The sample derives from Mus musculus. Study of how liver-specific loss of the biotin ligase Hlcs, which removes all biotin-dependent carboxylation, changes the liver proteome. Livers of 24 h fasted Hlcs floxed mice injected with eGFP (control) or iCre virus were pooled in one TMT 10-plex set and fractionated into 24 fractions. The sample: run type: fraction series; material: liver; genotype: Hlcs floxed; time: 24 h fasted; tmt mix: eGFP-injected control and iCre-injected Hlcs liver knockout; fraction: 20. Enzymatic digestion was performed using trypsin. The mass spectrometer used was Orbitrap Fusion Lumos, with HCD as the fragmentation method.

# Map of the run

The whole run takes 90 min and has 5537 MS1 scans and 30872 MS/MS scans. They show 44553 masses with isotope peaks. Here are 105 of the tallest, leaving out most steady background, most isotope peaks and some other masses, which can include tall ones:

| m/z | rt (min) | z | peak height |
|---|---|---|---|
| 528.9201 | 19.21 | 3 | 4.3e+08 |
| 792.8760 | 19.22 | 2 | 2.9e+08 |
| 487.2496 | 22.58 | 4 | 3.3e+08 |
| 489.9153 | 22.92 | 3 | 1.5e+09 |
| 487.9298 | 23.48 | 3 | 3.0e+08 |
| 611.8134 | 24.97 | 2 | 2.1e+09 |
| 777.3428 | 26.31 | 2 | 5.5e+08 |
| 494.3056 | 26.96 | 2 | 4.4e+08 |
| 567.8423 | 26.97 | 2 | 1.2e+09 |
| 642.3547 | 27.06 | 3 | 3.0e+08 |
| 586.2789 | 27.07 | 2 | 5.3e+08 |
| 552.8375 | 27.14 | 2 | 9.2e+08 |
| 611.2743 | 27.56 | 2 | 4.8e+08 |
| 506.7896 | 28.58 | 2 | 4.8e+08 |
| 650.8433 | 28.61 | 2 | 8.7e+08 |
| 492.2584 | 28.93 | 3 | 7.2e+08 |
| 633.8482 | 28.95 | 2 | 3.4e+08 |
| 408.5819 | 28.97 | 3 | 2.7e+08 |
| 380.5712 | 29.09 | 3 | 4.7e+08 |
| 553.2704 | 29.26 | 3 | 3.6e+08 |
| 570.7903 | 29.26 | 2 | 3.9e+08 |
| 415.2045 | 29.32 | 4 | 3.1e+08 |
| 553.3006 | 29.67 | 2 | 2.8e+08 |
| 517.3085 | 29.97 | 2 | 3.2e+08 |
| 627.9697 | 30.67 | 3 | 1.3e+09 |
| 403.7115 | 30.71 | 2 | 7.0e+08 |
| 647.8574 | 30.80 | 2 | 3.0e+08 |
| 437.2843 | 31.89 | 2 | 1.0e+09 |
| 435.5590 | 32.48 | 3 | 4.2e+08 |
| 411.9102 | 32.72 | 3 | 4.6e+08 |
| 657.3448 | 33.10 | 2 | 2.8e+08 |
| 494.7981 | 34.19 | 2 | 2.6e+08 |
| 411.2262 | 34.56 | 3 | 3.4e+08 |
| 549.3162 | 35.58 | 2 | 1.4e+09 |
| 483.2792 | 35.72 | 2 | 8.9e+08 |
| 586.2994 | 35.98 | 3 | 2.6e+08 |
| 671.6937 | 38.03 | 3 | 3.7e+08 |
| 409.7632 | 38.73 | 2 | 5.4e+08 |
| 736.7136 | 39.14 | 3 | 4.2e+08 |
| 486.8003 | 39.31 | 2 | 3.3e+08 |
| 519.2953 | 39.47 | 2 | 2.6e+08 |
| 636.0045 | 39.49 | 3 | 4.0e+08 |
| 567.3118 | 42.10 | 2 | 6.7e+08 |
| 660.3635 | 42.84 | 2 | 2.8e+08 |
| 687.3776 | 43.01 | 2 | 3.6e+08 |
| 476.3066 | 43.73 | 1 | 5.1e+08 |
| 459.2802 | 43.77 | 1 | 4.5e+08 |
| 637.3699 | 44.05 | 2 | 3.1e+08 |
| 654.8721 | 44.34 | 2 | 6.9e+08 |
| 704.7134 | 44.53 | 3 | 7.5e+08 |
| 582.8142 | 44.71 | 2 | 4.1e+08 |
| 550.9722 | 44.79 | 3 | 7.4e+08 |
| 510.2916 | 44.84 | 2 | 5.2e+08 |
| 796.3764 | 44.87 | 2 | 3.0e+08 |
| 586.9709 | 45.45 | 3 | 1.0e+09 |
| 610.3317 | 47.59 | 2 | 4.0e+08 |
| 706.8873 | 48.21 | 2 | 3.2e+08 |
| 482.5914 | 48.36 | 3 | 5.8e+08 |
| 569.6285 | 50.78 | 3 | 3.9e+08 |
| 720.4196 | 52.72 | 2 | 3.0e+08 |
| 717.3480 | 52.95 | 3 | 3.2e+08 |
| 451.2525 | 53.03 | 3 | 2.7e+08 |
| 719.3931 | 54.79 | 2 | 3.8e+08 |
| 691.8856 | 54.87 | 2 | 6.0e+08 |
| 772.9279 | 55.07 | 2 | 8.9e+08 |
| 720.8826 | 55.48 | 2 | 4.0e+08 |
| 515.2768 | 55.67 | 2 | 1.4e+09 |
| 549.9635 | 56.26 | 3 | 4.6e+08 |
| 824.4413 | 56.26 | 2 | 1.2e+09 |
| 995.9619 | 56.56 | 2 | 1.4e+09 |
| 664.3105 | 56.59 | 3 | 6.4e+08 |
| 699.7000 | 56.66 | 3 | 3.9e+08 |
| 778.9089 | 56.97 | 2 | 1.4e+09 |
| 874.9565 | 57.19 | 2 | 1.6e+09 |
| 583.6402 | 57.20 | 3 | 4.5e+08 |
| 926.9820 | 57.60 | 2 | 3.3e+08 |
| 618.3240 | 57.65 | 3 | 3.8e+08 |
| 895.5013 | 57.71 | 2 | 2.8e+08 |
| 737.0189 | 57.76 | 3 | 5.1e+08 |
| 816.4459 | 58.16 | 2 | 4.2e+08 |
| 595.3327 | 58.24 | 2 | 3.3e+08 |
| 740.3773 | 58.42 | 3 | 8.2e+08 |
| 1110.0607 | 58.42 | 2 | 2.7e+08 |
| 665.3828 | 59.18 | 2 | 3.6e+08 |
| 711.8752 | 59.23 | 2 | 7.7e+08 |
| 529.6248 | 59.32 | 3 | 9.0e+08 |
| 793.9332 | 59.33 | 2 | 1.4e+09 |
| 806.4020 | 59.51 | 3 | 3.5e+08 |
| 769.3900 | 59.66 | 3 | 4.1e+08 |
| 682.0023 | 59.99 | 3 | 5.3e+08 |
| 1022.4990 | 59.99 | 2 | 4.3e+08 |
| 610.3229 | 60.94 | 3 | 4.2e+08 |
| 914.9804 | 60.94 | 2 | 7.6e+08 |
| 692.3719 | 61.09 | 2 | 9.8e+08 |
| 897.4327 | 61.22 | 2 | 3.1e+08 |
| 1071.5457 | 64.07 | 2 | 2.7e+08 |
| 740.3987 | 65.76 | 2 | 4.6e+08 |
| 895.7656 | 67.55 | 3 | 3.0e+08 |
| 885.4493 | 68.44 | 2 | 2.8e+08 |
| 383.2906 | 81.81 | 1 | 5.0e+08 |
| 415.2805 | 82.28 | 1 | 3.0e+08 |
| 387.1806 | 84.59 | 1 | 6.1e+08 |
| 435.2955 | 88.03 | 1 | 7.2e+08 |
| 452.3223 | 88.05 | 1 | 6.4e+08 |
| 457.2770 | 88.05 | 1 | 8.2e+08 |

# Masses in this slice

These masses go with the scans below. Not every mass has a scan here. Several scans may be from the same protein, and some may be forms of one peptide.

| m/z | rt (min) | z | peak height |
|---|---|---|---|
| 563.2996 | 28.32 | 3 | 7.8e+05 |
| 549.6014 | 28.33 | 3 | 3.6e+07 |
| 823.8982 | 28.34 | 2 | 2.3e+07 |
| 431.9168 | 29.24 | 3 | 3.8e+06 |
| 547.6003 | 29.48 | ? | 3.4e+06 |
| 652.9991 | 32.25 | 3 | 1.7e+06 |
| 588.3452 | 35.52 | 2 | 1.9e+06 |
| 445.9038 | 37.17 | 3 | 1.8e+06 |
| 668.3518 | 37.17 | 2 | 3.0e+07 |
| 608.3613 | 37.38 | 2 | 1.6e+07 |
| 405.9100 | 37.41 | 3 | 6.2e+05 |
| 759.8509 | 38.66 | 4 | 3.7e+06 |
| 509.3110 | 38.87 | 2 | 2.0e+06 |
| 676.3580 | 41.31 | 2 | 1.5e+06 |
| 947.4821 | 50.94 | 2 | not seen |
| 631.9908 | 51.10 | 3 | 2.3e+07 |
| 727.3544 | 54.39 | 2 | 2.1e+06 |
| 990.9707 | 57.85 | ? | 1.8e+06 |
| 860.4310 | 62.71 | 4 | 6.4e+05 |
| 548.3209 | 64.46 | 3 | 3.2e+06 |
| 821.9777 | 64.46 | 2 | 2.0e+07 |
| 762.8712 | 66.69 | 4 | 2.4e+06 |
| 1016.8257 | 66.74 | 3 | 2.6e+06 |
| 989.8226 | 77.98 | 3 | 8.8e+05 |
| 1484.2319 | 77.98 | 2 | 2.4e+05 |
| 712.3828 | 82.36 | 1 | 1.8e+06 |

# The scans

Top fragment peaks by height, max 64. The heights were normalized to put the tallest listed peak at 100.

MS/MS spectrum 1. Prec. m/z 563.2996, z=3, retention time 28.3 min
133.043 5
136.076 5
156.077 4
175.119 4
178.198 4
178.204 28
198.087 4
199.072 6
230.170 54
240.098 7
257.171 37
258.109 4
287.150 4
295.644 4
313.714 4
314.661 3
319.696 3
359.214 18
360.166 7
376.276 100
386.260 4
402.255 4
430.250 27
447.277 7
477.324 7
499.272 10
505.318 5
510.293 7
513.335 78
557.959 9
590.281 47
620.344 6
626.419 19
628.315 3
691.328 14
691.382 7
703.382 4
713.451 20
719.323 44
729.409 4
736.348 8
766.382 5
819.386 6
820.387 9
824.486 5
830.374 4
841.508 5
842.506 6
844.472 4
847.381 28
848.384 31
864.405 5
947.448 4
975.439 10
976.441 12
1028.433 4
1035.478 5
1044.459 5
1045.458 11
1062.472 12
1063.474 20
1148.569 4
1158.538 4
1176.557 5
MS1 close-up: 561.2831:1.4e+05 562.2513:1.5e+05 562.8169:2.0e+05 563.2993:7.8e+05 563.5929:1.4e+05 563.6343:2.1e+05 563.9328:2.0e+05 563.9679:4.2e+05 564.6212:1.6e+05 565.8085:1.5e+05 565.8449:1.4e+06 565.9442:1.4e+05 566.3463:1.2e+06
Fragment annotation:
| m/z | ion |
|---|---|
| 376.276 | y1 |
| 513.335 | y2 |
| 230.170 | tag ion |
| 590.281 | b3 |
| 719.323 | b4 |
| 257.171 | y2^2+ |
| 847.381 | b5 |
| 430.250 | b2 |
| 713.451 | y4 |
| 626.419 | y3 |
| 359.214 | b1 |
| 691.328 | a4 |
| 1062.472 | b7 |
| 976.441 | b6 M+1 |
| 975.439 | b6 |
| 240.098 | internal EQ-H2O |
| 819.386 | a5 |
| 824.486 | y5-NH3 |
| 1044.459 | b7-H2O |
| 841.508 | y5 |
| 133.043 | imm(C(cam)) |
| 313.714 | y3^2+ |
| 947.448 | a6 |
| 1158.538 | b8-NH3 |
| 258.109 | internal EQ |
| 402.255 | a2 |
Potential peptides:
1) [TMT6plex]-EAC[Carbamidomethyl]EQQSLHK[TMT6plex]	99%
Source protein: G0/G1 switch protein 2 (G0s2, Q61585)

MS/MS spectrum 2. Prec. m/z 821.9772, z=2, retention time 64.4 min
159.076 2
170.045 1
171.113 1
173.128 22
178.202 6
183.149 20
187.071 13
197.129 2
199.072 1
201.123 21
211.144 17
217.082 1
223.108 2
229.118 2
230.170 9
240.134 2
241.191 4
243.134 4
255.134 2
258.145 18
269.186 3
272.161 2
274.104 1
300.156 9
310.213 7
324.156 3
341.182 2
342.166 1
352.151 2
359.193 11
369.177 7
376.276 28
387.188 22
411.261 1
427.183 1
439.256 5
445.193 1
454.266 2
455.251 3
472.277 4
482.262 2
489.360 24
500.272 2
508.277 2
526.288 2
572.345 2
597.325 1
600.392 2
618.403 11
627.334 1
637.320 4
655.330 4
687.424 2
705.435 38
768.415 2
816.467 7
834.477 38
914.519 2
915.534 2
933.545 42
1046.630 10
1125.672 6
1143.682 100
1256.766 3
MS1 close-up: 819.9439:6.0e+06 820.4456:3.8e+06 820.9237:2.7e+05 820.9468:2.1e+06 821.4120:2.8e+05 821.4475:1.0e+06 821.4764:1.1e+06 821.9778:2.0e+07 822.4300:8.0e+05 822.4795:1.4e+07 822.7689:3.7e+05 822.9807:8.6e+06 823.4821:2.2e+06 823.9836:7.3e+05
Fragment annotation:
| m/z | ion |
|---|---|
| 1143.682 | y8 |
| 933.545 | y6 |
| 705.435 | y4 |
| 834.477 | y5 |
| 376.276 | y1 |
| 489.360 | y2 |
| 173.128 | a2 |
| 387.188 | b4 |
| 201.123 | b2 |
| 183.149 | internal IP-CO |
| 258.145 | b3 |
| 211.144 | internal IP |
| 187.071 | internal GE |
| 618.403 | y3 |
| 359.193 | a4 |
| 1046.630 | y7 |
| 230.170 | tag ion |
| 300.156 | internal LGE |
| 310.213 | internal PIV |
| 816.467 | y5-H2O |
| 369.177 | b4-H2O |
| 1125.672 | y8-H2O |
| 439.256 | internal PIVE |
| 655.330 | internal PIVESE |
| 243.134 | internal EI |
| 472.277 | a5 |
| 1256.766 | y9 |
| 240.134 | b3-H2O |
| 526.288 | internal PIVES |
| 915.534 | y6-H2O |
| 500.272 | b5 |
| 229.118 | internal VE |
| 687.424 | y4-H2O |
| 159.076 | internal GE-CO |
| 600.392 | y3-H2O |
| 482.262 | b5-H2O |
| 572.345 | y8^2+ |
| 199.072 | internal ES-H2O |
| 597.325 | b6 |
| 171.113 | internal LG |
| 445.193 | internal VESE |
| 217.082 | internal ES |
Potential peptides:
1) SLGEIPIVESEIK[TMT6plex]	99%
Source protein: Coatomer subunit beta (Copb1, Q9JIF7)

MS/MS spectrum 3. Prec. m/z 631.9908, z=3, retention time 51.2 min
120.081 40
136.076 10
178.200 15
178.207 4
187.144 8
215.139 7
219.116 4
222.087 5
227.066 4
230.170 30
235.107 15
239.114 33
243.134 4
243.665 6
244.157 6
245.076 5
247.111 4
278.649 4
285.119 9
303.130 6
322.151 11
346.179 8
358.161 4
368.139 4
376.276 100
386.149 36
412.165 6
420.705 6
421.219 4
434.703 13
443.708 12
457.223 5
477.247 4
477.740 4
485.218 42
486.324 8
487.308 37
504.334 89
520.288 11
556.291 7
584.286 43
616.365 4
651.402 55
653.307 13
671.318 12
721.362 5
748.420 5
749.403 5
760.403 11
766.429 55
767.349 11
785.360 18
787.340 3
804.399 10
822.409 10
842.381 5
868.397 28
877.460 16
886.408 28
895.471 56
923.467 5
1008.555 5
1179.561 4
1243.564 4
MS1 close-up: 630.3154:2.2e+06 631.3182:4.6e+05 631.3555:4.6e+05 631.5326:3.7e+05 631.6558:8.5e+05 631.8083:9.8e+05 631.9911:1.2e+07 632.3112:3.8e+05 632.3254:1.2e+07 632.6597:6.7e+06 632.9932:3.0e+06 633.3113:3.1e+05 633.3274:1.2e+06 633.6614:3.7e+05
Fragment annotation:
| m/z | ion |
|---|---|
| 376.276 | y1 |
| 504.334 | y2 |
| 895.471 | y5 |
| 651.402 | y3 |
| 766.429 | y4 |
| 584.286 | b5 |
| 485.218 | b4 |
| 120.081 | imm(F) |
| 487.308 | y2-NH3 |
| 386.149 | b3 |
| 239.114 | b2 |
| 230.170 | tag ion |
| 868.397 | b8-H2O |
| 886.408 | b8 |
| 785.360 | b7 |
| 877.460 | y5-H2O |
| 434.703 | b8-H2O^2+ |
| 653.307 | b6-H2O |
| 443.708 | b8^2+ |
| 671.318 | b6 |
| 322.151 | b3-CH4SO |
| 520.288 | b5-CH4SO |
| 767.349 | b7-H2O |
| 822.409 | b8-CH4SO |
| 285.119 | internal SNT-H2O |
| 187.144 | internal TL-CO |
| 486.324 | y2-H2O |
| 346.179 | internal M[Oxidation]VV |
| 556.291 | a5 |
| 215.139 | internal TL |
| 244.157 | y2-NH3^2+ |
| 303.130 | internal SNT |
| 721.362 | b7-CH4SO |
| 457.223 | a4 |
| 1008.555 | y6 |
| 748.420 | y4-H2O |
| 749.403 | y4-NH3 |
| 245.076 | internal ED |
| 1179.561 | b11-CH4SO |
| 247.111 | internal M[Oxidation]V |
| 421.219 | b4-CH4SO |
| 1243.564 | b11 |
| 358.161 | internal LED |
| 243.134 | internal LE |
| 219.116 | internal M[Oxidation]V-CO |
| 227.066 | internal ED-H2O |
| 368.139 | b3-H2O |
Potential peptides:
1) THM[Oxidation]VVSNTLEDFQK[TMT6plex]	99%
Source protein: Bifunctional glutamate/proline--tRNA ligase (Eprs1, Q8CGC7)

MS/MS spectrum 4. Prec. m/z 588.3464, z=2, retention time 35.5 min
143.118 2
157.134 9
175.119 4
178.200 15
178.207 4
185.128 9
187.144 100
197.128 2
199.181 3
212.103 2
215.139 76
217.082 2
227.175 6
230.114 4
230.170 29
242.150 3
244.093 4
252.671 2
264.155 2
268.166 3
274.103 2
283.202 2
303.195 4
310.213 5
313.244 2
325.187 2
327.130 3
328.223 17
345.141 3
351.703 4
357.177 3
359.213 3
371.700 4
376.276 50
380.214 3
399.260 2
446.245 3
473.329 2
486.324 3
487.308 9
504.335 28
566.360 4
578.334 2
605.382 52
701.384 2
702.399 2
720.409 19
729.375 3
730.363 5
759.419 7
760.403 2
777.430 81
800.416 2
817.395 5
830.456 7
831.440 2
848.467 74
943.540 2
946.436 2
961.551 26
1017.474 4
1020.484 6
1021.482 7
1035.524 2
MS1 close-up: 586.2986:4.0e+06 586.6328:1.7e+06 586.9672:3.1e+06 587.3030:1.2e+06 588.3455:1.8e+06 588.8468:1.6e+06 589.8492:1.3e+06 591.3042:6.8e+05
Fragment annotation:
| m/z | ion |
|---|---|
| 187.144 | a2 |
| 777.430 | y5 |
| 215.139 | b2 |
| 848.467 | y6 |
| 605.382 | y3 |
| 376.276 | y1 |
| 230.170 | tag ion |
| 504.335 | y2 |
| 961.551 | y7 |
| 720.409 | y4 |
| 328.223 | b3 |
| 185.128 | internal LA |
| 157.134 | internal LA-CO |
| 487.308 | y2-NH3 |
| 759.419 | y5-H2O |
| 830.456 | y6-H2O |
| 227.175 | internal LL |
| 310.213 | b3-H2O |
| 351.703 | y4-H2O^2+ |
| 230.114 | internal TQ |
| 244.093 | internal AGD |
| 357.177 | internal LAGD |
| 327.130 | internal DTQ-H2O |
| 380.214 | y5-H2O^2+ |
| 345.141 | internal DTQ |
| 486.324 | y2-H2O |
| 199.181 | internal LL-CO |
| 242.150 | internal LAG |
| 943.540 | y7-H2O |
| 274.103 | internal GDT |
| 702.399 | y4-H2O |
| 800.416 | b8 |
| 217.082 | internal DT |
| 760.403 | y5-NH3 |
| 831.440 | y6-NH3 |
| 399.260 | b4 |
| 212.103 | internal TQ-H2O |
| 197.128 | b2-H2O |
Potential peptides:
1) TLLAGDTQK[TMT6plex]	99%
Source protein: Microtubule-actin cross-linking factor 1, isoforms 1/2/3/4 (Macf1, Q9QXZ0)

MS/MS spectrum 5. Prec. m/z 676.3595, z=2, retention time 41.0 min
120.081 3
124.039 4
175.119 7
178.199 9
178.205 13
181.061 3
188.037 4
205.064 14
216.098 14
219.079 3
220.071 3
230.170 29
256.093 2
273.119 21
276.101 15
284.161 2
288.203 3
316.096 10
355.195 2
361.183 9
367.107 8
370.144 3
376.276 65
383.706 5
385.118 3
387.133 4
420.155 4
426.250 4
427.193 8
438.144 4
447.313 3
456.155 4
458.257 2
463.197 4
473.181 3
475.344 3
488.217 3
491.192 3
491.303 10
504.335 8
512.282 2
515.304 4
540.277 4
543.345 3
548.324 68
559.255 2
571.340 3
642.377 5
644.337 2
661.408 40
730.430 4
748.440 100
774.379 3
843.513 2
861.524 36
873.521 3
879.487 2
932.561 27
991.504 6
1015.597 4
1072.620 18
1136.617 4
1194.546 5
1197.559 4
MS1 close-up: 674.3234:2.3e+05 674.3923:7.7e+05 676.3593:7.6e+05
Fragment annotation:
| m/z | ion |
|---|---|
| 748.440 | y5 |
| 548.324 | y3 |
| 376.276 | y1 |
| 661.408 | y4 |
| 861.524 | y6 |
| 230.170 | tag ion |
| 932.561 | y7 |
| 273.119 | b3 |
| 1072.620 | y9-CH4SO |
| 276.101 | internal GM[Oxidation]A |
| 205.064 | internal GM[Oxidation] |
| 216.098 | b2 |
| 491.303 | y2 |
| 427.193 | b5-CH4SO |
| 730.430 | y5-H2O |
| 1015.597 | y8-CH4SO |
| 420.155 | b4 |
| 540.277 | b6-CH4SO |
| 1136.617 | y9 |
| 463.197 | a5 |
| 491.192 | b5 |
| 219.079 | internal M[Oxidation]A |
| 473.181 | b5-H2O |
| 256.093 | b3-NH3 |
| 843.513 | y6-H2O |
Potential peptides:
1) SQGM[Oxidation]ALSLGDK[TMT6plex]	99%
Source protein: Coatomer subunit beta (Copb1, Q9JIF7)

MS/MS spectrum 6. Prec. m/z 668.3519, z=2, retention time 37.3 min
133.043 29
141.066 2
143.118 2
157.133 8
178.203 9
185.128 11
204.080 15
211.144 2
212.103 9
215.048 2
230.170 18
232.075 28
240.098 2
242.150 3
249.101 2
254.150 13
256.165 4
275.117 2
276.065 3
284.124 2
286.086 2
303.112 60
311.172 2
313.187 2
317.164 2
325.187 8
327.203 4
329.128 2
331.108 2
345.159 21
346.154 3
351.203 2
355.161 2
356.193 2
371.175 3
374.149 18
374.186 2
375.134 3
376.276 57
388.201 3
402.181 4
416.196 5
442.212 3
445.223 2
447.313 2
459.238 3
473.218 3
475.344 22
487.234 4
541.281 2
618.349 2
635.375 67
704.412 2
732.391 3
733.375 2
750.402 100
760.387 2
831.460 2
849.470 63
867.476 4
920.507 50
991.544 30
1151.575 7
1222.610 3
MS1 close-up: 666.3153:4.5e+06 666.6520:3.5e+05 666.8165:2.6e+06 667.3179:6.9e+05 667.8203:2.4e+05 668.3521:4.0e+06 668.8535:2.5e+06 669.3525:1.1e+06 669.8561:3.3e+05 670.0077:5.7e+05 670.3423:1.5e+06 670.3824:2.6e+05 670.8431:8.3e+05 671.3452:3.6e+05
Fragment annotation:
| m/z | ion |
|---|---|
| 750.402 | y4 |
| 635.375 | y3 |
| 849.470 | y5 |
| 303.112 | internal AC[Carbamidomethyl]A |
| 376.276 | y1 |
| 920.507 | y6 |
| 991.544 | y7 |
| 133.043 | imm(C(cam)) |
| 232.075 | internal AC[Carbamidomethyl] |
| 475.344 | y2 |
| 345.159 | b3 |
| 374.149 | internal AC[Carbamidomethyl]AA |
| 230.170 | tag ion |
| 204.080 | internal AC[Carbamidomethyl]-CO |
| 185.128 | b2 |
| 157.133 | a2 |
| 1151.575 | y8 |
| 416.196 | b4 |
| 487.234 | b5 |
| 402.181 | internal C[Carbamidomethyl]AAV |
| 375.134 | internal VDC[Carbamidomethyl] |
| 388.201 | a4 |
| 276.065 | internal DC[Carbamidomethyl] |
| 459.238 | a5 |
| 1222.610 | y9 |
| 732.391 | y4-H2O |
| 242.150 | internal AAV |
| 317.164 | a3 |
| 831.460 | y5-H2O |
| 618.349 | y3-NH3 |
| 733.375 | y4-NH3 |
Potential peptides:
1) IAC[Carbamidomethyl]AAVDC[Carbamidomethyl]VK[TMT6plex]	99%
Source protein: Protein disulfide-isomerase A5 (Pdia5, Q921X9)

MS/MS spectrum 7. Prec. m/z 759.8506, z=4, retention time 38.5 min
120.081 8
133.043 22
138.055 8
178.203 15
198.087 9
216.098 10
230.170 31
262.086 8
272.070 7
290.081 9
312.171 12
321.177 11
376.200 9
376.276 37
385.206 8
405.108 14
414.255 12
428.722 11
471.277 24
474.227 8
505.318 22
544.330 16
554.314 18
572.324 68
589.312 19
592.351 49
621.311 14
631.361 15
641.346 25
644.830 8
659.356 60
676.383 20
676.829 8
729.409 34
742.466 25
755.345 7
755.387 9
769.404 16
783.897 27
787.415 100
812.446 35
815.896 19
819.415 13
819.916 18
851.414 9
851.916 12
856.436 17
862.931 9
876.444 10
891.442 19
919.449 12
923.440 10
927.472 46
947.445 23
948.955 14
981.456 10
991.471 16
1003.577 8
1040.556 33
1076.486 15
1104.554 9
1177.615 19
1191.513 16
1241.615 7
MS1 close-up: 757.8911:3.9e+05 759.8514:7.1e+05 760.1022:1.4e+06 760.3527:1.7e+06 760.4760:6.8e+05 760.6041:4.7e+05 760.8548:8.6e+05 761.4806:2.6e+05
Fragment annotation:
| m/z | ion |
|---|---|
| 787.415 | b6 |
| 572.324 | b4 |
| 659.356 | b5 |
| 592.351 | y3 |
| 927.472 | y6-CH4SO |
| 376.276 | y1 |
| 812.446 | y5-CH4SO |
| 729.409 | y4 |
| 1040.556 | y7-CH4SO |
| 230.170 | tag ion |
| 783.897 | y12-CH4SO^2+ |
| 641.346 | b5-H2O |
| 471.277 | b3 |
| 947.445 | b7 |
| 505.318 | y2 |
| 133.043 | imm(C(cam)) |
| 1177.615 | y8-CH4SO |
| 815.896 | y12^2+ |
| 589.312 | y8-CH4SO^2+ |
| 891.442 | y15-CH4SO^2+ |
| 819.916 | y13-CH4SO^2+ M+1 |
| 554.314 | b4-H2O |
| 544.330 | a4 |
| 991.471 | y6 |
| 769.404 | b6-H2O |
| 1191.513 | b9 |
| 1076.486 | b8 |
| 631.361 | a5 |
| 405.108 | internal C[Carbamidomethyl]ED |
| 621.311 | y8^2+ |
| 819.415 | y13-CH4SO^2+ |
| 414.255 | b2 |
| 919.449 | a7 |
| 851.916 | y13^2+ M+1 |
| 923.440 | y15^2+ |
| 876.444 | y5 |
| 216.098 | internal SQ |
| 851.414 | y13^2+ |
| 198.087 | internal SQ-H2O |
| 290.081 | internal C[Carbamidomethyl]E |
| 1104.554 | y7 |
| 676.829 | y9-NH3^2+ |
| 262.086 | internal C[Carbamidomethyl]E-CO |
| 120.081 | imm(F) |
| 272.070 | internal C[Carbamidomethyl]E-H2O |
| 1241.615 | y8 |
| 755.345 | precursor-H2O^4+ |
Potential peptides:
1) [TMT6plex]-PSGTSQC[Carbamidomethyl]EDGSAGGFQHLDM[Oxidation]HSEK[TMT6plex]	99%
Source protein: Cystathionine beta-synthase (Cbs, Q91WT9)

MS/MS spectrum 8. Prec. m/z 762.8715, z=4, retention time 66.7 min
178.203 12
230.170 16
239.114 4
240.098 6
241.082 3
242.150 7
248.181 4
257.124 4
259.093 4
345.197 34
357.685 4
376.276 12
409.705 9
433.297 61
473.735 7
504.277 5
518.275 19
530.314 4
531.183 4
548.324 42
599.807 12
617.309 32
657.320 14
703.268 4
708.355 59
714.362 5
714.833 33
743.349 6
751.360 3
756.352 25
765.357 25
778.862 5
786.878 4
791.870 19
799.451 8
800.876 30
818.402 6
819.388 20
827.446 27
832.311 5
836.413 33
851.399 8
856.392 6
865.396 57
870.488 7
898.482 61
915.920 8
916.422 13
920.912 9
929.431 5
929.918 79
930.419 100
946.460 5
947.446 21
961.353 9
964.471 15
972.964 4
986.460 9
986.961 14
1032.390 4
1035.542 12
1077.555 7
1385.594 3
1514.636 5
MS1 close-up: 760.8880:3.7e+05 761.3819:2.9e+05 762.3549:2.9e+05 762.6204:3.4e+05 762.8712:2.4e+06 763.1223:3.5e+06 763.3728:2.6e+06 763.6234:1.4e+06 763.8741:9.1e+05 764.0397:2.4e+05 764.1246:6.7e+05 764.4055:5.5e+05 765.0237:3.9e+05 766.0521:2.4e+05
Fragment annotation:
| m/z | ion |
|---|---|
| 930.419 | b15^2+ M+1 |
| 929.918 | b15^2+ |
| 433.297 | y2 |
| 898.482 | b7 |
| 708.355 | y4 |
| 865.396 | b14^2+ |
| 548.324 | y3 |
| 345.197 | b1 |
| 714.833 | b11^2+ |
| 836.413 | y5 |
| 617.309 | b4 |
| 800.876 | b13^2+ |
| 827.446 | b6 |
| 765.357 | b12^2+ |
| 756.352 | b12-H2O^2+ |
| 947.446 | y6-NH3 |
| 819.388 | y5-NH3 |
| 518.275 | b8^2+ |
| 791.870 | b13-H2O^2+ |
| 230.170 | tag ion |
| 964.471 | y6 |
| 657.320 | b10^2+ |
| 986.961 | b16^2+ M+1 |
| 1035.542 | b8 |
| 599.807 | b9^2+ |
| 376.276 | y1 |
| 920.912 | b15-H2O^2+ |
| 986.460 | b16^2+ |
| 409.705 | y5-H2O^2+ |
| 799.451 | a6 |
| 473.735 | y6-H2O^2+ |
| 1077.555 | y7 |
| 870.488 | a7 |
| 242.150 | internal LQ |
| 818.402 | y5-H2O |
| 856.392 | b14-H2O^2+ |
| 946.460 | y6-H2O |
| 714.362 | b5 |
| 531.183 | internal HYDD |
| 259.093 | internal EE |
| 257.124 | internal QQ |
| 530.314 | y3-H2O |
| 241.082 | internal EE-H2O |
Potential peptides:
1) [TMT6plex]-N[Deamidated]ASNPLAHYDDTAEEILQQC[Carbamidomethyl]DGK[TMT6plex]	98%
Source protein: Cystathionine beta-synthase (Cbs, Q91WT9)

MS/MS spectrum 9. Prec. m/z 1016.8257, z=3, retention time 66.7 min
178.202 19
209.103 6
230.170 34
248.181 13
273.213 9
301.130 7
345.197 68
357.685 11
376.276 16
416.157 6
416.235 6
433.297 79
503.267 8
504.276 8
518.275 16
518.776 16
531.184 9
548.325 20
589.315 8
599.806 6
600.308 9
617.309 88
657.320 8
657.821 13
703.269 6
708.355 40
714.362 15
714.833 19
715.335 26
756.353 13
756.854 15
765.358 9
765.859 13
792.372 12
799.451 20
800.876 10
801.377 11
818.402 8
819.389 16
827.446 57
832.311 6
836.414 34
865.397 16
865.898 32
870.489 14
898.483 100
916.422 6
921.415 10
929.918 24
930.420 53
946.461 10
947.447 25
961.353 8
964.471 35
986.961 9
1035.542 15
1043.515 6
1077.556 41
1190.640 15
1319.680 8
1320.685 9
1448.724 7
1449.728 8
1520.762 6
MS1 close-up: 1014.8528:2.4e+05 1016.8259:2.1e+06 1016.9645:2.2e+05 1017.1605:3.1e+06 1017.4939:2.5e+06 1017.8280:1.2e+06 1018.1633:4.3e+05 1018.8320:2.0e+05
Same neutral mass as scan 8, in a different charge state and at about the same time. The peaks in common include that scan's b15^2+, y1, y2, y3, y4, y5, y6 and y7.
Fragment annotation:
| m/z | ion |
|---|---|
| 898.483 | b7 |
| 617.309 | b4 |
| 433.297 | y2 |
| 345.197 | b1 |
| 827.446 | b6 |
| 930.420 | b15^2+ M+1 |
| 1077.556 | y7 |
| 708.355 | y4 |
| 964.471 | y6 |
| 230.170 | tag ion |
| 836.414 | y5 |
| 865.898 | b14^2+ M+1 |
| 715.335 | b11^2+ M+1 |
| 947.447 | y6-NH3 |
| 929.918 | b15^2+ |
| 548.325 | y3 |
| 799.451 | a6 |
| 714.833 | b11^2+ |
| 518.776 | b8^2+ M+1 |
| 865.397 | b14^2+ |
| 376.276 | y1 |
| 819.389 | y5-NH3 |
| 518.275 | b8^2+ |
| 1035.542 | b8 |
| 714.362 | b5 |
| 756.854 | b12-H2O^2+ M+1 |
| 1190.640 | y8 |
| 870.489 | a7 |
| 765.859 | b12^2+ M+1 |
| 756.353 | b12-H2O^2+ |
| 657.821 | b10^2+ M+1 |
| 801.377 | b13^2+ M+1 |
| 946.461 | y6-H2O |
| 800.876 | b13^2+ |
| 765.358 | b12^2+ |
| 1320.685 | y9 M+1 |
| 531.184 | internal HYDD |
| 589.315 | a4 |
| 657.320 | b10^2+ |
| 1319.680 | y9 |
| 503.267 | b3 |
| 1449.728 | y10 M+1 |
| 818.402 | y5-H2O |
| 301.130 | internal HY |
| 1448.724 | y10 |
| 209.103 | internal AH |
| 416.235 | b2 |
| 416.157 | internal HYD |
| 599.806 | b9^2+ |
Potential peptides:
1) [TMT6plex]-N[Deamidated]ASNPLAHYDDTAEEILQQC[Carbamidomethyl]DGK[TMT6plex]	99%
Source protein: Cystathionine beta-synthase (Cbs, Q91WT9)

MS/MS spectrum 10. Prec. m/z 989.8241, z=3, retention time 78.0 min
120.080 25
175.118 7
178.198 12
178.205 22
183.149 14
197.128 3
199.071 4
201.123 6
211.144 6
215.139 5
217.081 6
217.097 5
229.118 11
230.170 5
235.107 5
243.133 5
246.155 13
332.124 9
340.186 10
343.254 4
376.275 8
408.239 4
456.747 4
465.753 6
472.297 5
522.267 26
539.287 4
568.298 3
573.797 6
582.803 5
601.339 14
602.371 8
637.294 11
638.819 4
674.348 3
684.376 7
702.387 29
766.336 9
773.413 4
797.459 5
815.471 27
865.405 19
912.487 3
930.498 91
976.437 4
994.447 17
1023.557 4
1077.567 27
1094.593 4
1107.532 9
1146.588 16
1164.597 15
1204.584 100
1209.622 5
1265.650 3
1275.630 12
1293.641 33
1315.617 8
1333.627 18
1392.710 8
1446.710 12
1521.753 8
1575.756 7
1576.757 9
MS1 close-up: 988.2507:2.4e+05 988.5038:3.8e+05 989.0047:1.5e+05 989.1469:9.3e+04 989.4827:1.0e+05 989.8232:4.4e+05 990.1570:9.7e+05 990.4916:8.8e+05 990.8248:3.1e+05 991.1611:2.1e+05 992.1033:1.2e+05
Fragment annotation:
| m/z | ion |
|---|---|
| 1204.584 | y10 |
| 930.498 | b6 |
| 1293.641 | b9 |
| 702.387 | b4 |
| 815.471 | b5 |
| 1077.567 | b7 |
| 522.267 | y4 |
| 120.080 | imm(F) |
| 865.405 | y7 |
| 1333.627 | y11 |
| 994.447 | y8 |
| 1146.588 | b8-H2O |
| 1164.597 | b8 |
| 183.149 | internal PI-CO |
| 601.339 | b3 |
| 246.155 | y2 |
| 1446.710 | y12 |
| 1275.630 | b9-H2O |
| 229.118 | internal LD |
| 637.294 | y5 |
| 340.186 | internal LEP |
| 766.336 | y6 |
| 1576.757 | y13 M+1 |
| 1107.532 | y9 |
| 1521.753 | b11 |
| 1392.710 | b10 |
| 1315.617 | y11-H2O |
| 175.118 | y1 |
| 684.376 | b4-H2O |
| 1575.756 | y13 |
| 217.081 | internal SE |
| 211.144 | internal PI |
| 201.123 | internal LD-CO |
| 472.297 | b2 |
| 797.459 | b5-H2O |
| 243.133 | internal EL |
| 230.170 | tag ion |
| 235.107 | internal FS |
| 217.097 | internal FS-H2O |
| 215.139 | internal TL |
| 199.071 | internal SE-H2O |
| 343.254 | b1 |
| 976.437 | y8-H2O |
| 912.487 | b6-H2O |
| 1265.650 | a9 |
| 568.298 | internal PIEVE |
| 197.128 | internal TL-H2O |
Potential peptides:
1) [TMT6plex]-LEETLDFSEVELEPIEVEDFEAR	99%
Source protein: E3 ubiquitin-protein ligase AMFR (Amfr, Q9R049)

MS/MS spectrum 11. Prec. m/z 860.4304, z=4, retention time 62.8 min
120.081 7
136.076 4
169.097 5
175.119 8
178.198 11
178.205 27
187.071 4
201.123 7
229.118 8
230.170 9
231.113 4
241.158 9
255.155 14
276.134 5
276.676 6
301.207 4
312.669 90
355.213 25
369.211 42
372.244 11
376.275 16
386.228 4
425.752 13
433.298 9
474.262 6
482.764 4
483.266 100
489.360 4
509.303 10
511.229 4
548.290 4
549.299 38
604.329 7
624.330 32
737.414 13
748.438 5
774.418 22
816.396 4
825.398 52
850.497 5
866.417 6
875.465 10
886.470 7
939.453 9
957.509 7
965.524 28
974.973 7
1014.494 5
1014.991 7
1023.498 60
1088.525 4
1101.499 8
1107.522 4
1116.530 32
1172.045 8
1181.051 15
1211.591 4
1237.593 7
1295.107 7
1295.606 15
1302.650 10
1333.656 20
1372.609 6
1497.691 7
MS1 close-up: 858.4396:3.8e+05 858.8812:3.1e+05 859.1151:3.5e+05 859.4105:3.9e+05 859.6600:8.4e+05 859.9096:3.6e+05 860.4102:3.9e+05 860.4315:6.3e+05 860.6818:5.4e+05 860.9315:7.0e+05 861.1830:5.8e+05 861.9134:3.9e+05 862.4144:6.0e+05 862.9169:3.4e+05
Fragment annotation:
| m/z | ion |
|---|---|
| 483.266 | b7^2+ |
| 312.669 | b4^2+ |
| 1023.498 | y18^2+ |
| 825.398 | y14^2+ |
| 369.211 | b5^2+ |
| 549.299 | y5 |
| 624.330 | b4 |
| 1116.530 | y20^2+ |
| 965.524 | b7 |
| 1333.656 | y12 |
| 1295.606 | y23^2+ M+1 |
| 1181.051 | y21^2+ |
| 255.155 | b3^2+ |
| 737.414 | b5 |
| 425.752 | b6^2+ |
| 372.244 | b2 |
| 509.303 | b3 |
| 939.453 | y16^2+ |
| 230.170 | tag ion |
| 175.119 | y1 |
| 1172.045 | y21-H2O^2+ |
| 229.118 | internal DL |
| 1237.593 | y22^2+ |
| 1014.991 | y18-NH3^2+ |
| 604.329 | b9^2+ |
| 1295.107 | y23^2+ |
| 201.123 | internal SI |
| 974.973 | y17^2+ |
| 866.417 | y8 |
| 474.262 | b7-H2O^2+ |
| 850.497 | b6 |
| 169.097 | internal PA |
| 1014.494 | y18-H2O^2+ |
| 1107.522 | y20-H2O^2+ |
| 187.071 | internal EG |
| 301.207 | b1 |
| 816.396 | y14-H2O^2+ |
Potential peptides:
1) [TMT6plex]-AAHDLLDIEGEPALDC[Carbamidomethyl]RPIQETTDSISSR	99%
Source protein: Microtubule-actin cross-linking factor 1, isoforms 1/2/3/4 (Macf1, Q9QXZ0)

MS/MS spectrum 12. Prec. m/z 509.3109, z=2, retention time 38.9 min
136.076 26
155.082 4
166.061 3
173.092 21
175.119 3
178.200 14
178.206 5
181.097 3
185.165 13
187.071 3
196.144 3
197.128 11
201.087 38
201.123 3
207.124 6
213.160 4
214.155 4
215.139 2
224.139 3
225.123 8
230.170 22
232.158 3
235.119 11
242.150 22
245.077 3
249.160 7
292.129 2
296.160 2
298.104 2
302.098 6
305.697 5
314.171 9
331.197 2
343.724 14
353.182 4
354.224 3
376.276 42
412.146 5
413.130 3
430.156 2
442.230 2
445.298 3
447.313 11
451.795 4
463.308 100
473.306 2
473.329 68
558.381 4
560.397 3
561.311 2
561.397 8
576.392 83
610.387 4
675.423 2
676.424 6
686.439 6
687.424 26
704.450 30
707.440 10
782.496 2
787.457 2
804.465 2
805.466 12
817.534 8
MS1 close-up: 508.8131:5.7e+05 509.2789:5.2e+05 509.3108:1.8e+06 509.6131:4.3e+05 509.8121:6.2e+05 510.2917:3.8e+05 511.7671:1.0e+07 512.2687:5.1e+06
Fragment annotation:
| m/z | ion |
|---|---|
| 463.308 | y2 |
| 576.392 | y3 |
| 376.276 | y1 |
| 201.087 | b2 |
| 704.450 | y4 |
| 687.424 | y4-NH3 |
| 242.150 | internal IQ |
| 230.170 | tag ion |
| 173.092 | a2 |
| 343.724 | y4-H2O^2+ |
| 314.171 | b3 |
| 817.534 | y5 |
| 686.439 | y4-H2O |
| 214.155 | internal IQ-CO |
| 558.381 | y3-H2O |
| 201.123 | internal LS |
| 445.298 | y2-H2O |
| 442.230 | b4 |
| 296.160 | b3-H2O |
Potential peptides:
1) AEIQLSK[TMT6plex]	98%
Source protein: Leukemia inhibitory factor receptor (Lifr, P42703)

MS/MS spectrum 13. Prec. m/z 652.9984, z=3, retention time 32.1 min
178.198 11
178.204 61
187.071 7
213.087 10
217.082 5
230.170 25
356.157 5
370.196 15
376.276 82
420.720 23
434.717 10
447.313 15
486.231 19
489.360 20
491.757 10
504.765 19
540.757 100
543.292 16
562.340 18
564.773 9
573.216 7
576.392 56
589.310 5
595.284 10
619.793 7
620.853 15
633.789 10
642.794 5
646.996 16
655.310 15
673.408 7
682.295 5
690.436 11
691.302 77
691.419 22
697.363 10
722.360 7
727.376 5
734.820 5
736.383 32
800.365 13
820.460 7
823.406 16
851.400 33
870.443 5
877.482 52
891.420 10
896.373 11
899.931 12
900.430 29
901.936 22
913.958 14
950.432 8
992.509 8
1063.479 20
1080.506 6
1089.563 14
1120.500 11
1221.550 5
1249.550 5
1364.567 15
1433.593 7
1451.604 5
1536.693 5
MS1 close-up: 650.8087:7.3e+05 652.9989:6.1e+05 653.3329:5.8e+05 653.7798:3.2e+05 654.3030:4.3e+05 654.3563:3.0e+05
Fragment annotation:
| m/z | ion |
|---|---|
| 540.757 | b9^2+ |
| 376.276 | y1 |
| 691.302 | b12^2+ |
| 576.392 | y3 |
| 877.482 | y6 |
| 851.400 | b7-NH3 |
| 736.383 | y11^2+ |
| 230.170 | tag ion |
| 691.419 | y4 |
| 1063.479 | b9-NH3 |
| 489.360 | y2 |
| 486.231 | b4 |
| 646.996 | precursor-H2O^3+ |
| 543.292 | y12^3+ |
| 1364.567 | b12-NH3 |
| 370.196 | b6^2+ |
| 1089.563 | y8 |
| 913.958 | y14-NH3^2+ |
| 1120.500 | b10-NH3 |
| 633.789 | b11^2+ |
| 595.284 | internal PREPD |
| 213.087 | internal PD |
| 434.717 | b7^2+ |
| 992.509 | y7 |
| 722.360 | b6-NH3 |
| 820.460 | y5 |
| 673.408 | y4-H2O |
| 187.071 | internal GE |
| 1080.506 | b9 |
| 870.443 | y13-NH3^2+ |
| 734.820 | b13^2+ |
| 1451.604 | b13-NH3 |
| 727.376 | y11-H2O^2+ |
| 1249.550 | b11-NH3 |
| 217.082 | internal SE |
| 682.295 | b12-H2O^2+ |
Potential peptides:
1) [Acetyl]-ASERPREPDGEDSIK[TMT6plex]	99%
Source protein: Selenocysteine insertion sequence-binding protein 2 (Secisbp2, Q3U1C4)

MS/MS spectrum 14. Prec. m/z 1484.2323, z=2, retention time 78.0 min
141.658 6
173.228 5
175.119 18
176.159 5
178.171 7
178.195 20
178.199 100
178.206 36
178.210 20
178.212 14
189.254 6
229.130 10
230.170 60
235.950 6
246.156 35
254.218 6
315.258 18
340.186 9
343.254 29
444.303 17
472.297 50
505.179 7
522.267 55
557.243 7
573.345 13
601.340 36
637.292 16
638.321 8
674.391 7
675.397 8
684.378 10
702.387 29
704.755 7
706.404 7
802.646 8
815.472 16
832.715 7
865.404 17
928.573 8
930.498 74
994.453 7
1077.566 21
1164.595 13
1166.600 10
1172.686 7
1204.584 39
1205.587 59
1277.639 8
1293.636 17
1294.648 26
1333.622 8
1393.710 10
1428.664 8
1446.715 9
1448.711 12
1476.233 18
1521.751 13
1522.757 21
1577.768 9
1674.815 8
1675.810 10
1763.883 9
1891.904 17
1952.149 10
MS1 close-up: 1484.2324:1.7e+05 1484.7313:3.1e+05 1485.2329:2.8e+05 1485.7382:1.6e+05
The same neutral mass as scan 10, at another charge and at about the same time. Recurring here: scan 10's y2, y4, y5, y7, y8, y10, y11 and y12.
Fragment annotation:
| m/z | ion |
|---|---|
| 930.498 | b6 |
| 230.170 | tag ion |
| 522.267 | y4 |
| 472.297 | b2 |
| 1204.584 | y10 |
| 601.340 | b3 |
| 246.156 | y2 |
| 702.387 | b4 |
| 343.254 | b1 |
| 1294.648 | b9 M+1 |
| 1522.757 | b11 M+1 |
| 1077.566 | b7 |
| 315.258 | a1 |
| 175.119 | y1 |
| 444.303 | a2 |
| 865.404 | y7 |
| 1293.636 | b9 |
| 815.472 | b5 |
| 637.292 | y5 |
| 573.345 | a3 |
| 1521.751 | b11 |
| 1164.595 | b8 |
| 229.130 | y2-NH3 |
| 1675.810 | y14 M+1 |
| 684.378 | b4-H2O |
| 340.186 | internal LEP |
| 1763.883 | b13 |
| 1446.715 | y12 |
| 1333.622 | y11 |
| 1674.815 | y14 |
| 994.453 | y8 |
| 674.391 | a4 |
Potential peptides:
1) [TMT6plex]-LEETLDFSEVELEPIEVEDFEAR	99%
Source protein: E3 ubiquitin-protein ligase AMFR (Amfr, Q9R049)

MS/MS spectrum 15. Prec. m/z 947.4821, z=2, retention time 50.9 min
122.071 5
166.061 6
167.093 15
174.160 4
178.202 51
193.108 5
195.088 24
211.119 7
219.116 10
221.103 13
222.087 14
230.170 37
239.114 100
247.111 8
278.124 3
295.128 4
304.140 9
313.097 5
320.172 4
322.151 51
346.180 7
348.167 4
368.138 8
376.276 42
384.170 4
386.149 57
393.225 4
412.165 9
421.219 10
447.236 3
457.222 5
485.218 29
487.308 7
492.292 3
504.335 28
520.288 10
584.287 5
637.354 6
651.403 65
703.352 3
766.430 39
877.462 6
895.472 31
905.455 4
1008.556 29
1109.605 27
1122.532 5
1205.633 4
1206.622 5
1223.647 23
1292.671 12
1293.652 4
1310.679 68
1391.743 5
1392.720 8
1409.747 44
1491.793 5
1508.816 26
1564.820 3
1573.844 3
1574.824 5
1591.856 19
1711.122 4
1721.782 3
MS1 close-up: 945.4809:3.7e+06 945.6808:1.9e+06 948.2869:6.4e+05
Same neutral mass as scan 3, in a different charge state and at about the same time. The peaks in common include scan 3's b4, b5, y1, y2, y3, y4, y5 and y6.
Fragment annotation:
| m/z | ion |
|---|---|
| 239.114 | b2 |
| 1310.679 | y9 |
| 651.403 | y3 |
| 386.149 | b3 |
| 322.151 | b3-CH4SO |
| 1409.747 | y10 |
| 376.276 | y1 |
| 766.430 | y4 |
| 230.170 | tag ion |
| 895.472 | y5 |
| 1008.556 | y6 |
| 485.218 | b4 |
| 504.335 | y2 |
| 1109.605 | y7 |
| 1508.816 | y11 |
| 1223.647 | y8 |
| 1591.856 | y12-CH4SO |
| 221.103 | b2-H2O |
| 1292.671 | y9-H2O |
| 520.288 | b5-CH4SO |
| 219.116 | internal M[Oxidation]V-CO |
| 421.219 | b4-CH4SO |
| 247.111 | internal M[Oxidation]V |
| 368.138 | b3-H2O |
| 1392.720 | y10-NH3 |
| 211.119 | a2 |
| 346.180 | internal M[Oxidation]VV |
| 487.308 | y2-NH3 |
| 877.462 | y5-H2O |
| 1206.622 | y8-NH3 |
| 457.222 | a4 |
| 584.287 | b5 |
| 1391.743 | y10-H2O |
| 1491.793 | y11-NH3 |
| 1293.652 | y9-NH3 |
| 384.170 | internal HM[Oxidation]V |
| 1205.633 | y8-H2O |
Potential peptides:
1) THM[Oxidation]VVSNTLEDFQK[TMT6plex]	99%
Source protein: Bifunctional glutamate/proline--tRNA ligase (Eprs1, Q8CGC7)

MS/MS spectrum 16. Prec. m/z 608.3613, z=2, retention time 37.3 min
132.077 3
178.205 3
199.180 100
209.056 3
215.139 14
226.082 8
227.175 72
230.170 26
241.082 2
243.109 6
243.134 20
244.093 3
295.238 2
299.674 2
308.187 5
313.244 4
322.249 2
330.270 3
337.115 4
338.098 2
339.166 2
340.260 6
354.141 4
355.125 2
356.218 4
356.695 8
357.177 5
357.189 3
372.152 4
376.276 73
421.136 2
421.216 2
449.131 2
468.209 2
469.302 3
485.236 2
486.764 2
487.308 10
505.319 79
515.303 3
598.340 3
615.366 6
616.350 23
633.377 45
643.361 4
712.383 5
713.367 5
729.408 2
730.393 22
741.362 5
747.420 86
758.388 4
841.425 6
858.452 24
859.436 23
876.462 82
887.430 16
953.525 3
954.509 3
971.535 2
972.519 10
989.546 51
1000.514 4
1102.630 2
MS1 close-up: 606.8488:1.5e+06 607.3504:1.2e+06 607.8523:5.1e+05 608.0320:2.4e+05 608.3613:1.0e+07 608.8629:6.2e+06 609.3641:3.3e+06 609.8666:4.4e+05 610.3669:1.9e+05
Fragment annotation:
| m/z | ion |
|---|---|
| 199.180 | a2 |
| 876.462 | y5 |
| 376.276 | y1 |
| 227.175 | b2 |
| 989.546 | y6 |
| 633.377 | y3 |
| 230.170 | tag ion |
| 858.452 | y5-H2O |
| 616.350 | y3-NH3 |
| 859.436 | y5-NH3 |
| 487.308 | y2-NH3 |
| 972.519 | y6-NH3 |
| 615.366 | y3-H2O |
| 340.260 | b3 |
| 712.383 | b6 |
| 357.177 | internal LDQ |
| 244.093 | internal DQ |
| 322.249 | b3-H2O |
| 486.764 | y6-NH3^2+ |
| 1102.630 | y7 |
| 971.535 | y6-H2O |
Potential peptides:
1) LLLDQEQK[TMT6plex]	99%
Source protein: DnaJ homolog subfamily C member 8 (Dnajc8, Q6NZB0)

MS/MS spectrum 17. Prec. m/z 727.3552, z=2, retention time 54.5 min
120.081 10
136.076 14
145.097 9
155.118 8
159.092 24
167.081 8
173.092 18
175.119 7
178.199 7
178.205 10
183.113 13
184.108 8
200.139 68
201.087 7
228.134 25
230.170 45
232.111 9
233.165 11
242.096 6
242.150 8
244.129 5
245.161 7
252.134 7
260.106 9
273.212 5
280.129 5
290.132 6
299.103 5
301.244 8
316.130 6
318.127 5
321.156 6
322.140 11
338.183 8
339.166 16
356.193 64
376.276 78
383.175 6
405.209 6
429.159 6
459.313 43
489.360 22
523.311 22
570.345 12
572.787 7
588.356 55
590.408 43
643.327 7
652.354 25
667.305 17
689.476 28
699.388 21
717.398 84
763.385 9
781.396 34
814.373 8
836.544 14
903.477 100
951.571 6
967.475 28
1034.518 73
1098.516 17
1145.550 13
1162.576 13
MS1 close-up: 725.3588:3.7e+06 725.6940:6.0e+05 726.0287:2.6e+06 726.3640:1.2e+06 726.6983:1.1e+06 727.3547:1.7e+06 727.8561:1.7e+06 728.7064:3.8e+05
Fragment annotation:
| m/z | ion |
|---|---|
| 903.477 | y5-CH4SO |
| 717.398 | y4-CH4SO |
| 376.276 | y1 |
| 1034.518 | y6-CH4SO |
| 200.139 | a2 |
| 356.193 | b3 |
| 588.356 | y3-CH4SO |
| 230.170 | tag ion |
| 459.313 | y2-CH4SO |
| 781.396 | y4 |
| 967.475 | y5 |
| 228.134 | b2 |
| 652.354 | y3 |
| 159.092 | imm(W) |
| 523.311 | y2 |
| 1098.516 | y6 |
| 339.166 | b3-NH3 |
| 1162.576 | y7-CH4SO |
| 763.385 | y4-H2O |
| 338.183 | b3-H2O |
Potential peptides:
1) NLQMWEEM[Oxidation]K[TMT6plex]	99%
Source protein: Bifunctional glutamate/proline--tRNA ligase (Eprs1, Q8CGC7)

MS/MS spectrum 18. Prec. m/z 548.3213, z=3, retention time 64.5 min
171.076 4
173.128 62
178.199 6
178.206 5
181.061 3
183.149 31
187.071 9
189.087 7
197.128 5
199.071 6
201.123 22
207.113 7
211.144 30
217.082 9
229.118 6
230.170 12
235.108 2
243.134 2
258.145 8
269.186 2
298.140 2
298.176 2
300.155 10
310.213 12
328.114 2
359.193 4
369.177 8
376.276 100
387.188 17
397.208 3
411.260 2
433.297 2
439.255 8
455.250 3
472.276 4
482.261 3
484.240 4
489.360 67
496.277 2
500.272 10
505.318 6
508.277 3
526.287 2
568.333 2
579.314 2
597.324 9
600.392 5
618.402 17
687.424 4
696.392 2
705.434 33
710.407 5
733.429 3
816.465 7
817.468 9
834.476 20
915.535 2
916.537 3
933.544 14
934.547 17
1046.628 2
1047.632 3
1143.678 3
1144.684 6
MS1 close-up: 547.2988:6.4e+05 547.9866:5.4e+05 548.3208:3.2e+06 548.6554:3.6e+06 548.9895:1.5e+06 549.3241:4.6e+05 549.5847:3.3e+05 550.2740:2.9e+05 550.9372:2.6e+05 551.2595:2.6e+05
Same neutral mass as scan 2, at another charge and at about the same time. The peaks in common include scan 2's y1, y2, y3, y4, y5, y6, y7 and y8.
Fragment annotation:
| m/z | ion |
|---|---|
| 376.276 | y1 |
| 489.360 | y2 |
| 173.128 | a2 |
| 705.434 | y4 |
| 183.149 | internal IP-CO |
| 211.144 | internal IP |
| 201.123 | b2 |
| 834.476 | y5 |
| 618.402 | y3 |
| 387.188 | b4 |
| 933.544 | y6 |
| 230.170 | tag ion |
| 310.213 | internal PIV |
| 300.155 | internal LGE |
| 500.272 | b5 |
| 597.324 | b6 |
| 187.071 | internal GE |
| 217.082 | internal ES |
| 439.255 | internal PIVE |
| 258.145 | b3 |
| 369.177 | b4-H2O |
| 816.465 | y5-H2O |
| 189.087 | internal ES-CO |
| 229.118 | internal VE |
| 199.071 | internal ES-H2O |
| 600.392 | y3-H2O |
| 710.407 | b7 |
| 472.276 | a5 |
| 687.424 | y4-H2O |
| 359.193 | a4 |
| 482.261 | b5-H2O |
| 1143.678 | y8 |
| 397.208 | internal GEIP |
| 915.535 | y6-H2O |
| 243.134 | internal EI |
| 526.287 | internal PIVES |
| 1046.628 | y7 |
| 579.314 | b6-H2O |
Potential peptides:
1) SLGEIPIVESEIK[TMT6plex]	99%
Source protein: Coatomer subunit beta (Copb1, Q9JIF7)

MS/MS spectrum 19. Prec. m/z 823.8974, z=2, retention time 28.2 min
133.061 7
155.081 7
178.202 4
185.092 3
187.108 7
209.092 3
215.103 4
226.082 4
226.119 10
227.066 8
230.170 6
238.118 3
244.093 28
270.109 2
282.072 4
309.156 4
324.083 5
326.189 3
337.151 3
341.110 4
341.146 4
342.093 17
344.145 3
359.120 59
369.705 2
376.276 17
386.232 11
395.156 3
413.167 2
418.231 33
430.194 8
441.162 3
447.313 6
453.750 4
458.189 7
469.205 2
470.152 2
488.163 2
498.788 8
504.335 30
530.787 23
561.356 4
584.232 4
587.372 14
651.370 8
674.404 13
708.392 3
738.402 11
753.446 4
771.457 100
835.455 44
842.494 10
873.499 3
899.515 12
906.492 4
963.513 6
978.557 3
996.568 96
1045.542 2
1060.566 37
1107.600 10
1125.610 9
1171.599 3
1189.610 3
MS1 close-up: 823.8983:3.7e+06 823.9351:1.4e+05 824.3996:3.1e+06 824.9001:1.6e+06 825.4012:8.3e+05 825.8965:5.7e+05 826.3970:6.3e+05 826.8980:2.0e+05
Fragment annotation:
| m/z | ion |
|---|---|
| 771.457 | y6-CH4SO |
| 996.568 | y9-CH4SO |
| 359.120 | b3 |
| 835.455 | y6 |
| 1060.566 | y9 |
| 504.335 | y3 |
| 244.093 | b2 |
| 530.787 | y9^2+ |
| 342.093 | b3-NH3 |
| 376.276 | y1 |
| 587.372 | y4-CH4SO |
| 674.404 | y5-CH4SO |
| 899.515 | y8-CH4SO |
| 738.402 | y5 |
| 842.494 | y7-CH4SO |
| 226.119 | internal PGA |
| 1125.610 | y10-CH4SO |
| 498.788 | y9-CH4SO^2+ |
| 227.066 | b2-NH3 |
| 651.370 | y4 |
| 430.194 | a4 |
| 187.108 | internal DV-CO |
| 155.081 | internal PG |
| 458.189 | b4 |
| 230.170 | tag ion |
| 447.313 | y2 |
| 963.513 | y8 |
| 215.103 | internal DV |
| 341.110 | b3-H2O |
| 453.750 | y7^2+ |
| 226.082 | b2-H2O |
| 906.492 | y7 |
| 1189.610 | y10 |
| 1171.599 | y10-H2O |
| 441.162 | b4-NH3 |
| 185.092 | internal PS |
| 344.145 | internal DVE |
Potential peptides:
1) DQDVEPGAPSM[Oxidation]GAK[TMT6plex]	99%
Source protein: Bifunctional glutamate/proline--tRNA ligase (Eprs1, Q8CGC7)

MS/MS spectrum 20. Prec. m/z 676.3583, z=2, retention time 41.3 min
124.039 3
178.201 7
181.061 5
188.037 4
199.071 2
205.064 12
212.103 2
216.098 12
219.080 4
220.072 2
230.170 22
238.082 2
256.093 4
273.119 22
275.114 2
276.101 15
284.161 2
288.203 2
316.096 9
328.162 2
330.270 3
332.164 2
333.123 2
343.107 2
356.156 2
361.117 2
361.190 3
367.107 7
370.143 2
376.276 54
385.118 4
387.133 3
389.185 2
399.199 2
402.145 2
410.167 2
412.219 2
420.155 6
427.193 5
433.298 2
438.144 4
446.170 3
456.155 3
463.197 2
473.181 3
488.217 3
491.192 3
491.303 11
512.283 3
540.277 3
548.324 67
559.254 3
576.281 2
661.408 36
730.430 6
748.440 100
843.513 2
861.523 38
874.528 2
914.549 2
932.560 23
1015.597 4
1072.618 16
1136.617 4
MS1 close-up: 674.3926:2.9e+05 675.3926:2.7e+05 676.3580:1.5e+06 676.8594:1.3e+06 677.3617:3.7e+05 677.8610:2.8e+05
Same precursor as scan 5 and at about the same time. Recurring here: scan 5's y1, y2, y3, y4, y5, y6, y7 and y9.
Fragment annotation:
| m/z | ion |
|---|---|
| 748.440 | y5 |
| 548.324 | y3 |
| 376.276 | y1 |
| 861.523 | y6 |
| 661.408 | y4 |
| 932.560 | y7 |
| 273.119 | b3 |
| 230.170 | tag ion |
| 1072.618 | y9-CH4SO |
| 276.101 | internal GM[Oxidation]A |
| 205.064 | internal GM[Oxidation] |
| 216.098 | b2 |
| 491.303 | y2 |
| 420.155 | b4 |
| 730.430 | y5-H2O |
| 427.193 | b5-CH4SO |
| 219.080 | internal M[Oxidation]A |
| 256.093 | b3-NH3 |
| 1015.597 | y8-CH4SO |
| 1136.617 | y9 |
| 491.192 | b5 |
| 473.181 | b5-H2O |
| 540.277 | b6-CH4SO |
| 199.071 | b2-NH3 |
| 332.164 | internal M[Oxidation]AL |
| 843.513 | y6-H2O |
| 914.549 | y7-H2O |
| 333.123 | internal QGM[Oxidation] |
| 389.185 | internal GM[Oxidation]AL |
| 402.145 | b4-H2O |
| 463.197 | a5 |
| 356.156 | b4-CH4SO |
Potential peptides:
1) SQGM[Oxidation]ALSLGDK[TMT6plex]	99%
Source protein: Coatomer subunit beta (Copb1, Q9JIF7)

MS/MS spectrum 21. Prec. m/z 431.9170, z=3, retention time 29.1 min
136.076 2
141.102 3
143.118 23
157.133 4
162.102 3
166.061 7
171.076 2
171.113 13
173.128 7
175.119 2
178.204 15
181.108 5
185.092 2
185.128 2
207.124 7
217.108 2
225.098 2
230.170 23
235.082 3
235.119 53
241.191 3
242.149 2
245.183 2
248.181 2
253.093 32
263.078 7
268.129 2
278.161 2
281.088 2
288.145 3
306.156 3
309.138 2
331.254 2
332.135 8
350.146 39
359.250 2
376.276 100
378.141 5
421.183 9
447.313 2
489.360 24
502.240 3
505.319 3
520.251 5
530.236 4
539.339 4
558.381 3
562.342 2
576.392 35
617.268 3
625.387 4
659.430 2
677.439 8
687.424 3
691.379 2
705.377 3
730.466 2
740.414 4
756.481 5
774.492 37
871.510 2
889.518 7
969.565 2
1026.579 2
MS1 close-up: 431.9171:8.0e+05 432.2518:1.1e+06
Fragment annotation:
| m/z | ion |
|---|---|
| 376.276 | y1 |
| 235.119 | internal PH |
| 350.146 | internal PHD |
| 774.492 | y5 |
| 576.392 | y3 |
| 253.093 | internal HD |
| 489.360 | y2 |
| 143.118 | a2 |
| 230.170 | tag ion |
| 171.113 | b2 |
| 421.183 | internal APHD |
| 677.439 | y4 |
| 207.124 | internal PH-CO |
| 889.518 | y6 |
| 520.251 | b5 |
| 756.481 | y5-H2O |
| 306.156 | internal APH |
| 558.381 | y3-H2O |
| 502.240 | b5-H2O |
| 659.430 | y4-H2O |
| 245.183 | y2^2+ |
| 225.098 | internal HD-CO |
| 871.510 | y6-H2O |
| 359.250 | y1-NH3 |
| 1026.579 | y7 |
Potential peptides:
1) VAPHDPTSLK[TMT6plex]	99%
Source protein: Leukemia inhibitory factor receptor (Lifr, P42703)

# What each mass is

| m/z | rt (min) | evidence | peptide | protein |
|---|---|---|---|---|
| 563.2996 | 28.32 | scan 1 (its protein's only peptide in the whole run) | [TMT6plex]-EAC[Carbamidomethyl]EQQSLHK[TMT6plex] | G0s2 (rests on one peptide) |
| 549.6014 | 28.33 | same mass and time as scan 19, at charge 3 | DQDVEPGAPSM[Oxidation]GAK[TMT6plex] | Eprs1 |
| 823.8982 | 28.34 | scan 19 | DQDVEPGAPSM[Oxidation]GAK[TMT6plex] | Eprs1 |
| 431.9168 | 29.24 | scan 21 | VAPHDPTSLK[TMT6plex] | Lifr |
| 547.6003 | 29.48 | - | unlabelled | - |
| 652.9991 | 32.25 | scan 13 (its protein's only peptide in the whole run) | [Acetyl]-ASERPREPDGEDSIK[TMT6plex] | Secisbp2 (rests on one peptide) |
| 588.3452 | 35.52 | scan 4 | TLLAGDTQK[TMT6plex] | Macf1 |
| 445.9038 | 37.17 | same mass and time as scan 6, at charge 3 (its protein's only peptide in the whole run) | IAC[Carbamidomethyl]AAVDC[Carbamidomethyl]VK[TMT6plex] | Pdia5 (rests on one peptide) |
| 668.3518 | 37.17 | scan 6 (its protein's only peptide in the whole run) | IAC[Carbamidomethyl]AAVDC[Carbamidomethyl]VK[TMT6plex] | Pdia5 (rests on one peptide) |
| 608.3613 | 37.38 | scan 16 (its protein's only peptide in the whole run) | LLLDQEQK[TMT6plex] | Dnajc8 (rests on one peptide) |
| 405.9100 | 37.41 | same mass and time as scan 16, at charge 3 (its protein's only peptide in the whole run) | LLLDQEQK[TMT6plex] | Dnajc8 (rests on one peptide) |
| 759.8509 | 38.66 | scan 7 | [TMT6plex]-PSGTSQC[Carbamidomethyl]EDGSAGGFQHLDM[Oxidation]HSEK[TMT6plex] | Cbs |
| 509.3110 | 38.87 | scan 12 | AEIQLSK[TMT6plex] | Lifr |
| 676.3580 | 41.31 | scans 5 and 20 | SQGM[Oxidation]ALSLGDK[TMT6plex] | Copb1 |
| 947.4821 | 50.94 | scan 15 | THM[Oxidation]VVSNTLEDFQK[TMT6plex] | Eprs1 |
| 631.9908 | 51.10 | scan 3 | THM[Oxidation]VVSNTLEDFQK[TMT6plex] | Eprs1 |
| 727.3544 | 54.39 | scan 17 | NLQMWEEM[Oxidation]K[TMT6plex] | Eprs1 |
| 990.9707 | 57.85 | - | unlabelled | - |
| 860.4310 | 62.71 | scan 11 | [TMT6plex]-AAHDLLDIEGEPALDC[Carbamidomethyl]RPIQETTDSISSR | Macf1 |
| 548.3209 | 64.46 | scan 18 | SLGEIPIVESEIK[TMT6plex] | Copb1 |
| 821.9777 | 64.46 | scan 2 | SLGEIPIVESEIK[TMT6plex] | Copb1 |
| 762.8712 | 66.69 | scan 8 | [TMT6plex]-N[Deamidated]ASNPLAHYDDTAEEILQQC[Carbamidomethyl]DGK[TMT6plex] | Cbs |
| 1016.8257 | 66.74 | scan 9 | [TMT6plex]-N[Deamidated]ASNPLAHYDDTAEEILQQC[Carbamidomethyl]DGK[TMT6plex] | Cbs |
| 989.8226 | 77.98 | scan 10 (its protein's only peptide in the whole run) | [TMT6plex]-LEETLDFSEVELEPIEVEDFEAR | Amfr (rests on one peptide) |
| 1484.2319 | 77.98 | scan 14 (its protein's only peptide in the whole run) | [TMT6plex]-LEETLDFSEVELEPIEVEDFEAR | Amfr (rests on one peptide) |
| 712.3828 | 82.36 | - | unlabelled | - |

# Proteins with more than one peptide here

- Scans 2, 5, 18 and 20: 2 peptides of Coatomer subunit beta (Copb1, Q9JIF7). These scans cover residues 482-494 and 933-943 of its 953 residues.
- Scans 3, 15, 17 and 19: 3 peptides of Bifunctional glutamate/proline--tRNA ligase (Eprs1, Q8CGC7). These scans cover residues 319-327, 1422-1435 and 1464-1477 of its 1512 residues.
- Scans 4 and 11: 2 peptides of Microtubule-actin cross-linking factor 1, isoforms 1/2/3/4 (Macf1, Q9QXZ0). These scans cover residues 4026-4054 and 6578-6586 of its 7354 residues.
- Scans 7, 8 and 9: 2 peptides of Cystathionine beta-synthase (Cbs, Q91WT9). These scans cover residues 2-25 and 222-244 of its 561 residues.
- Scans 12 and 21: 2 peptides of Leukemia inhibitory factor receptor (Lifr, P42703). These scans cover residues 426-435 and 589-595 of its 1092 residues.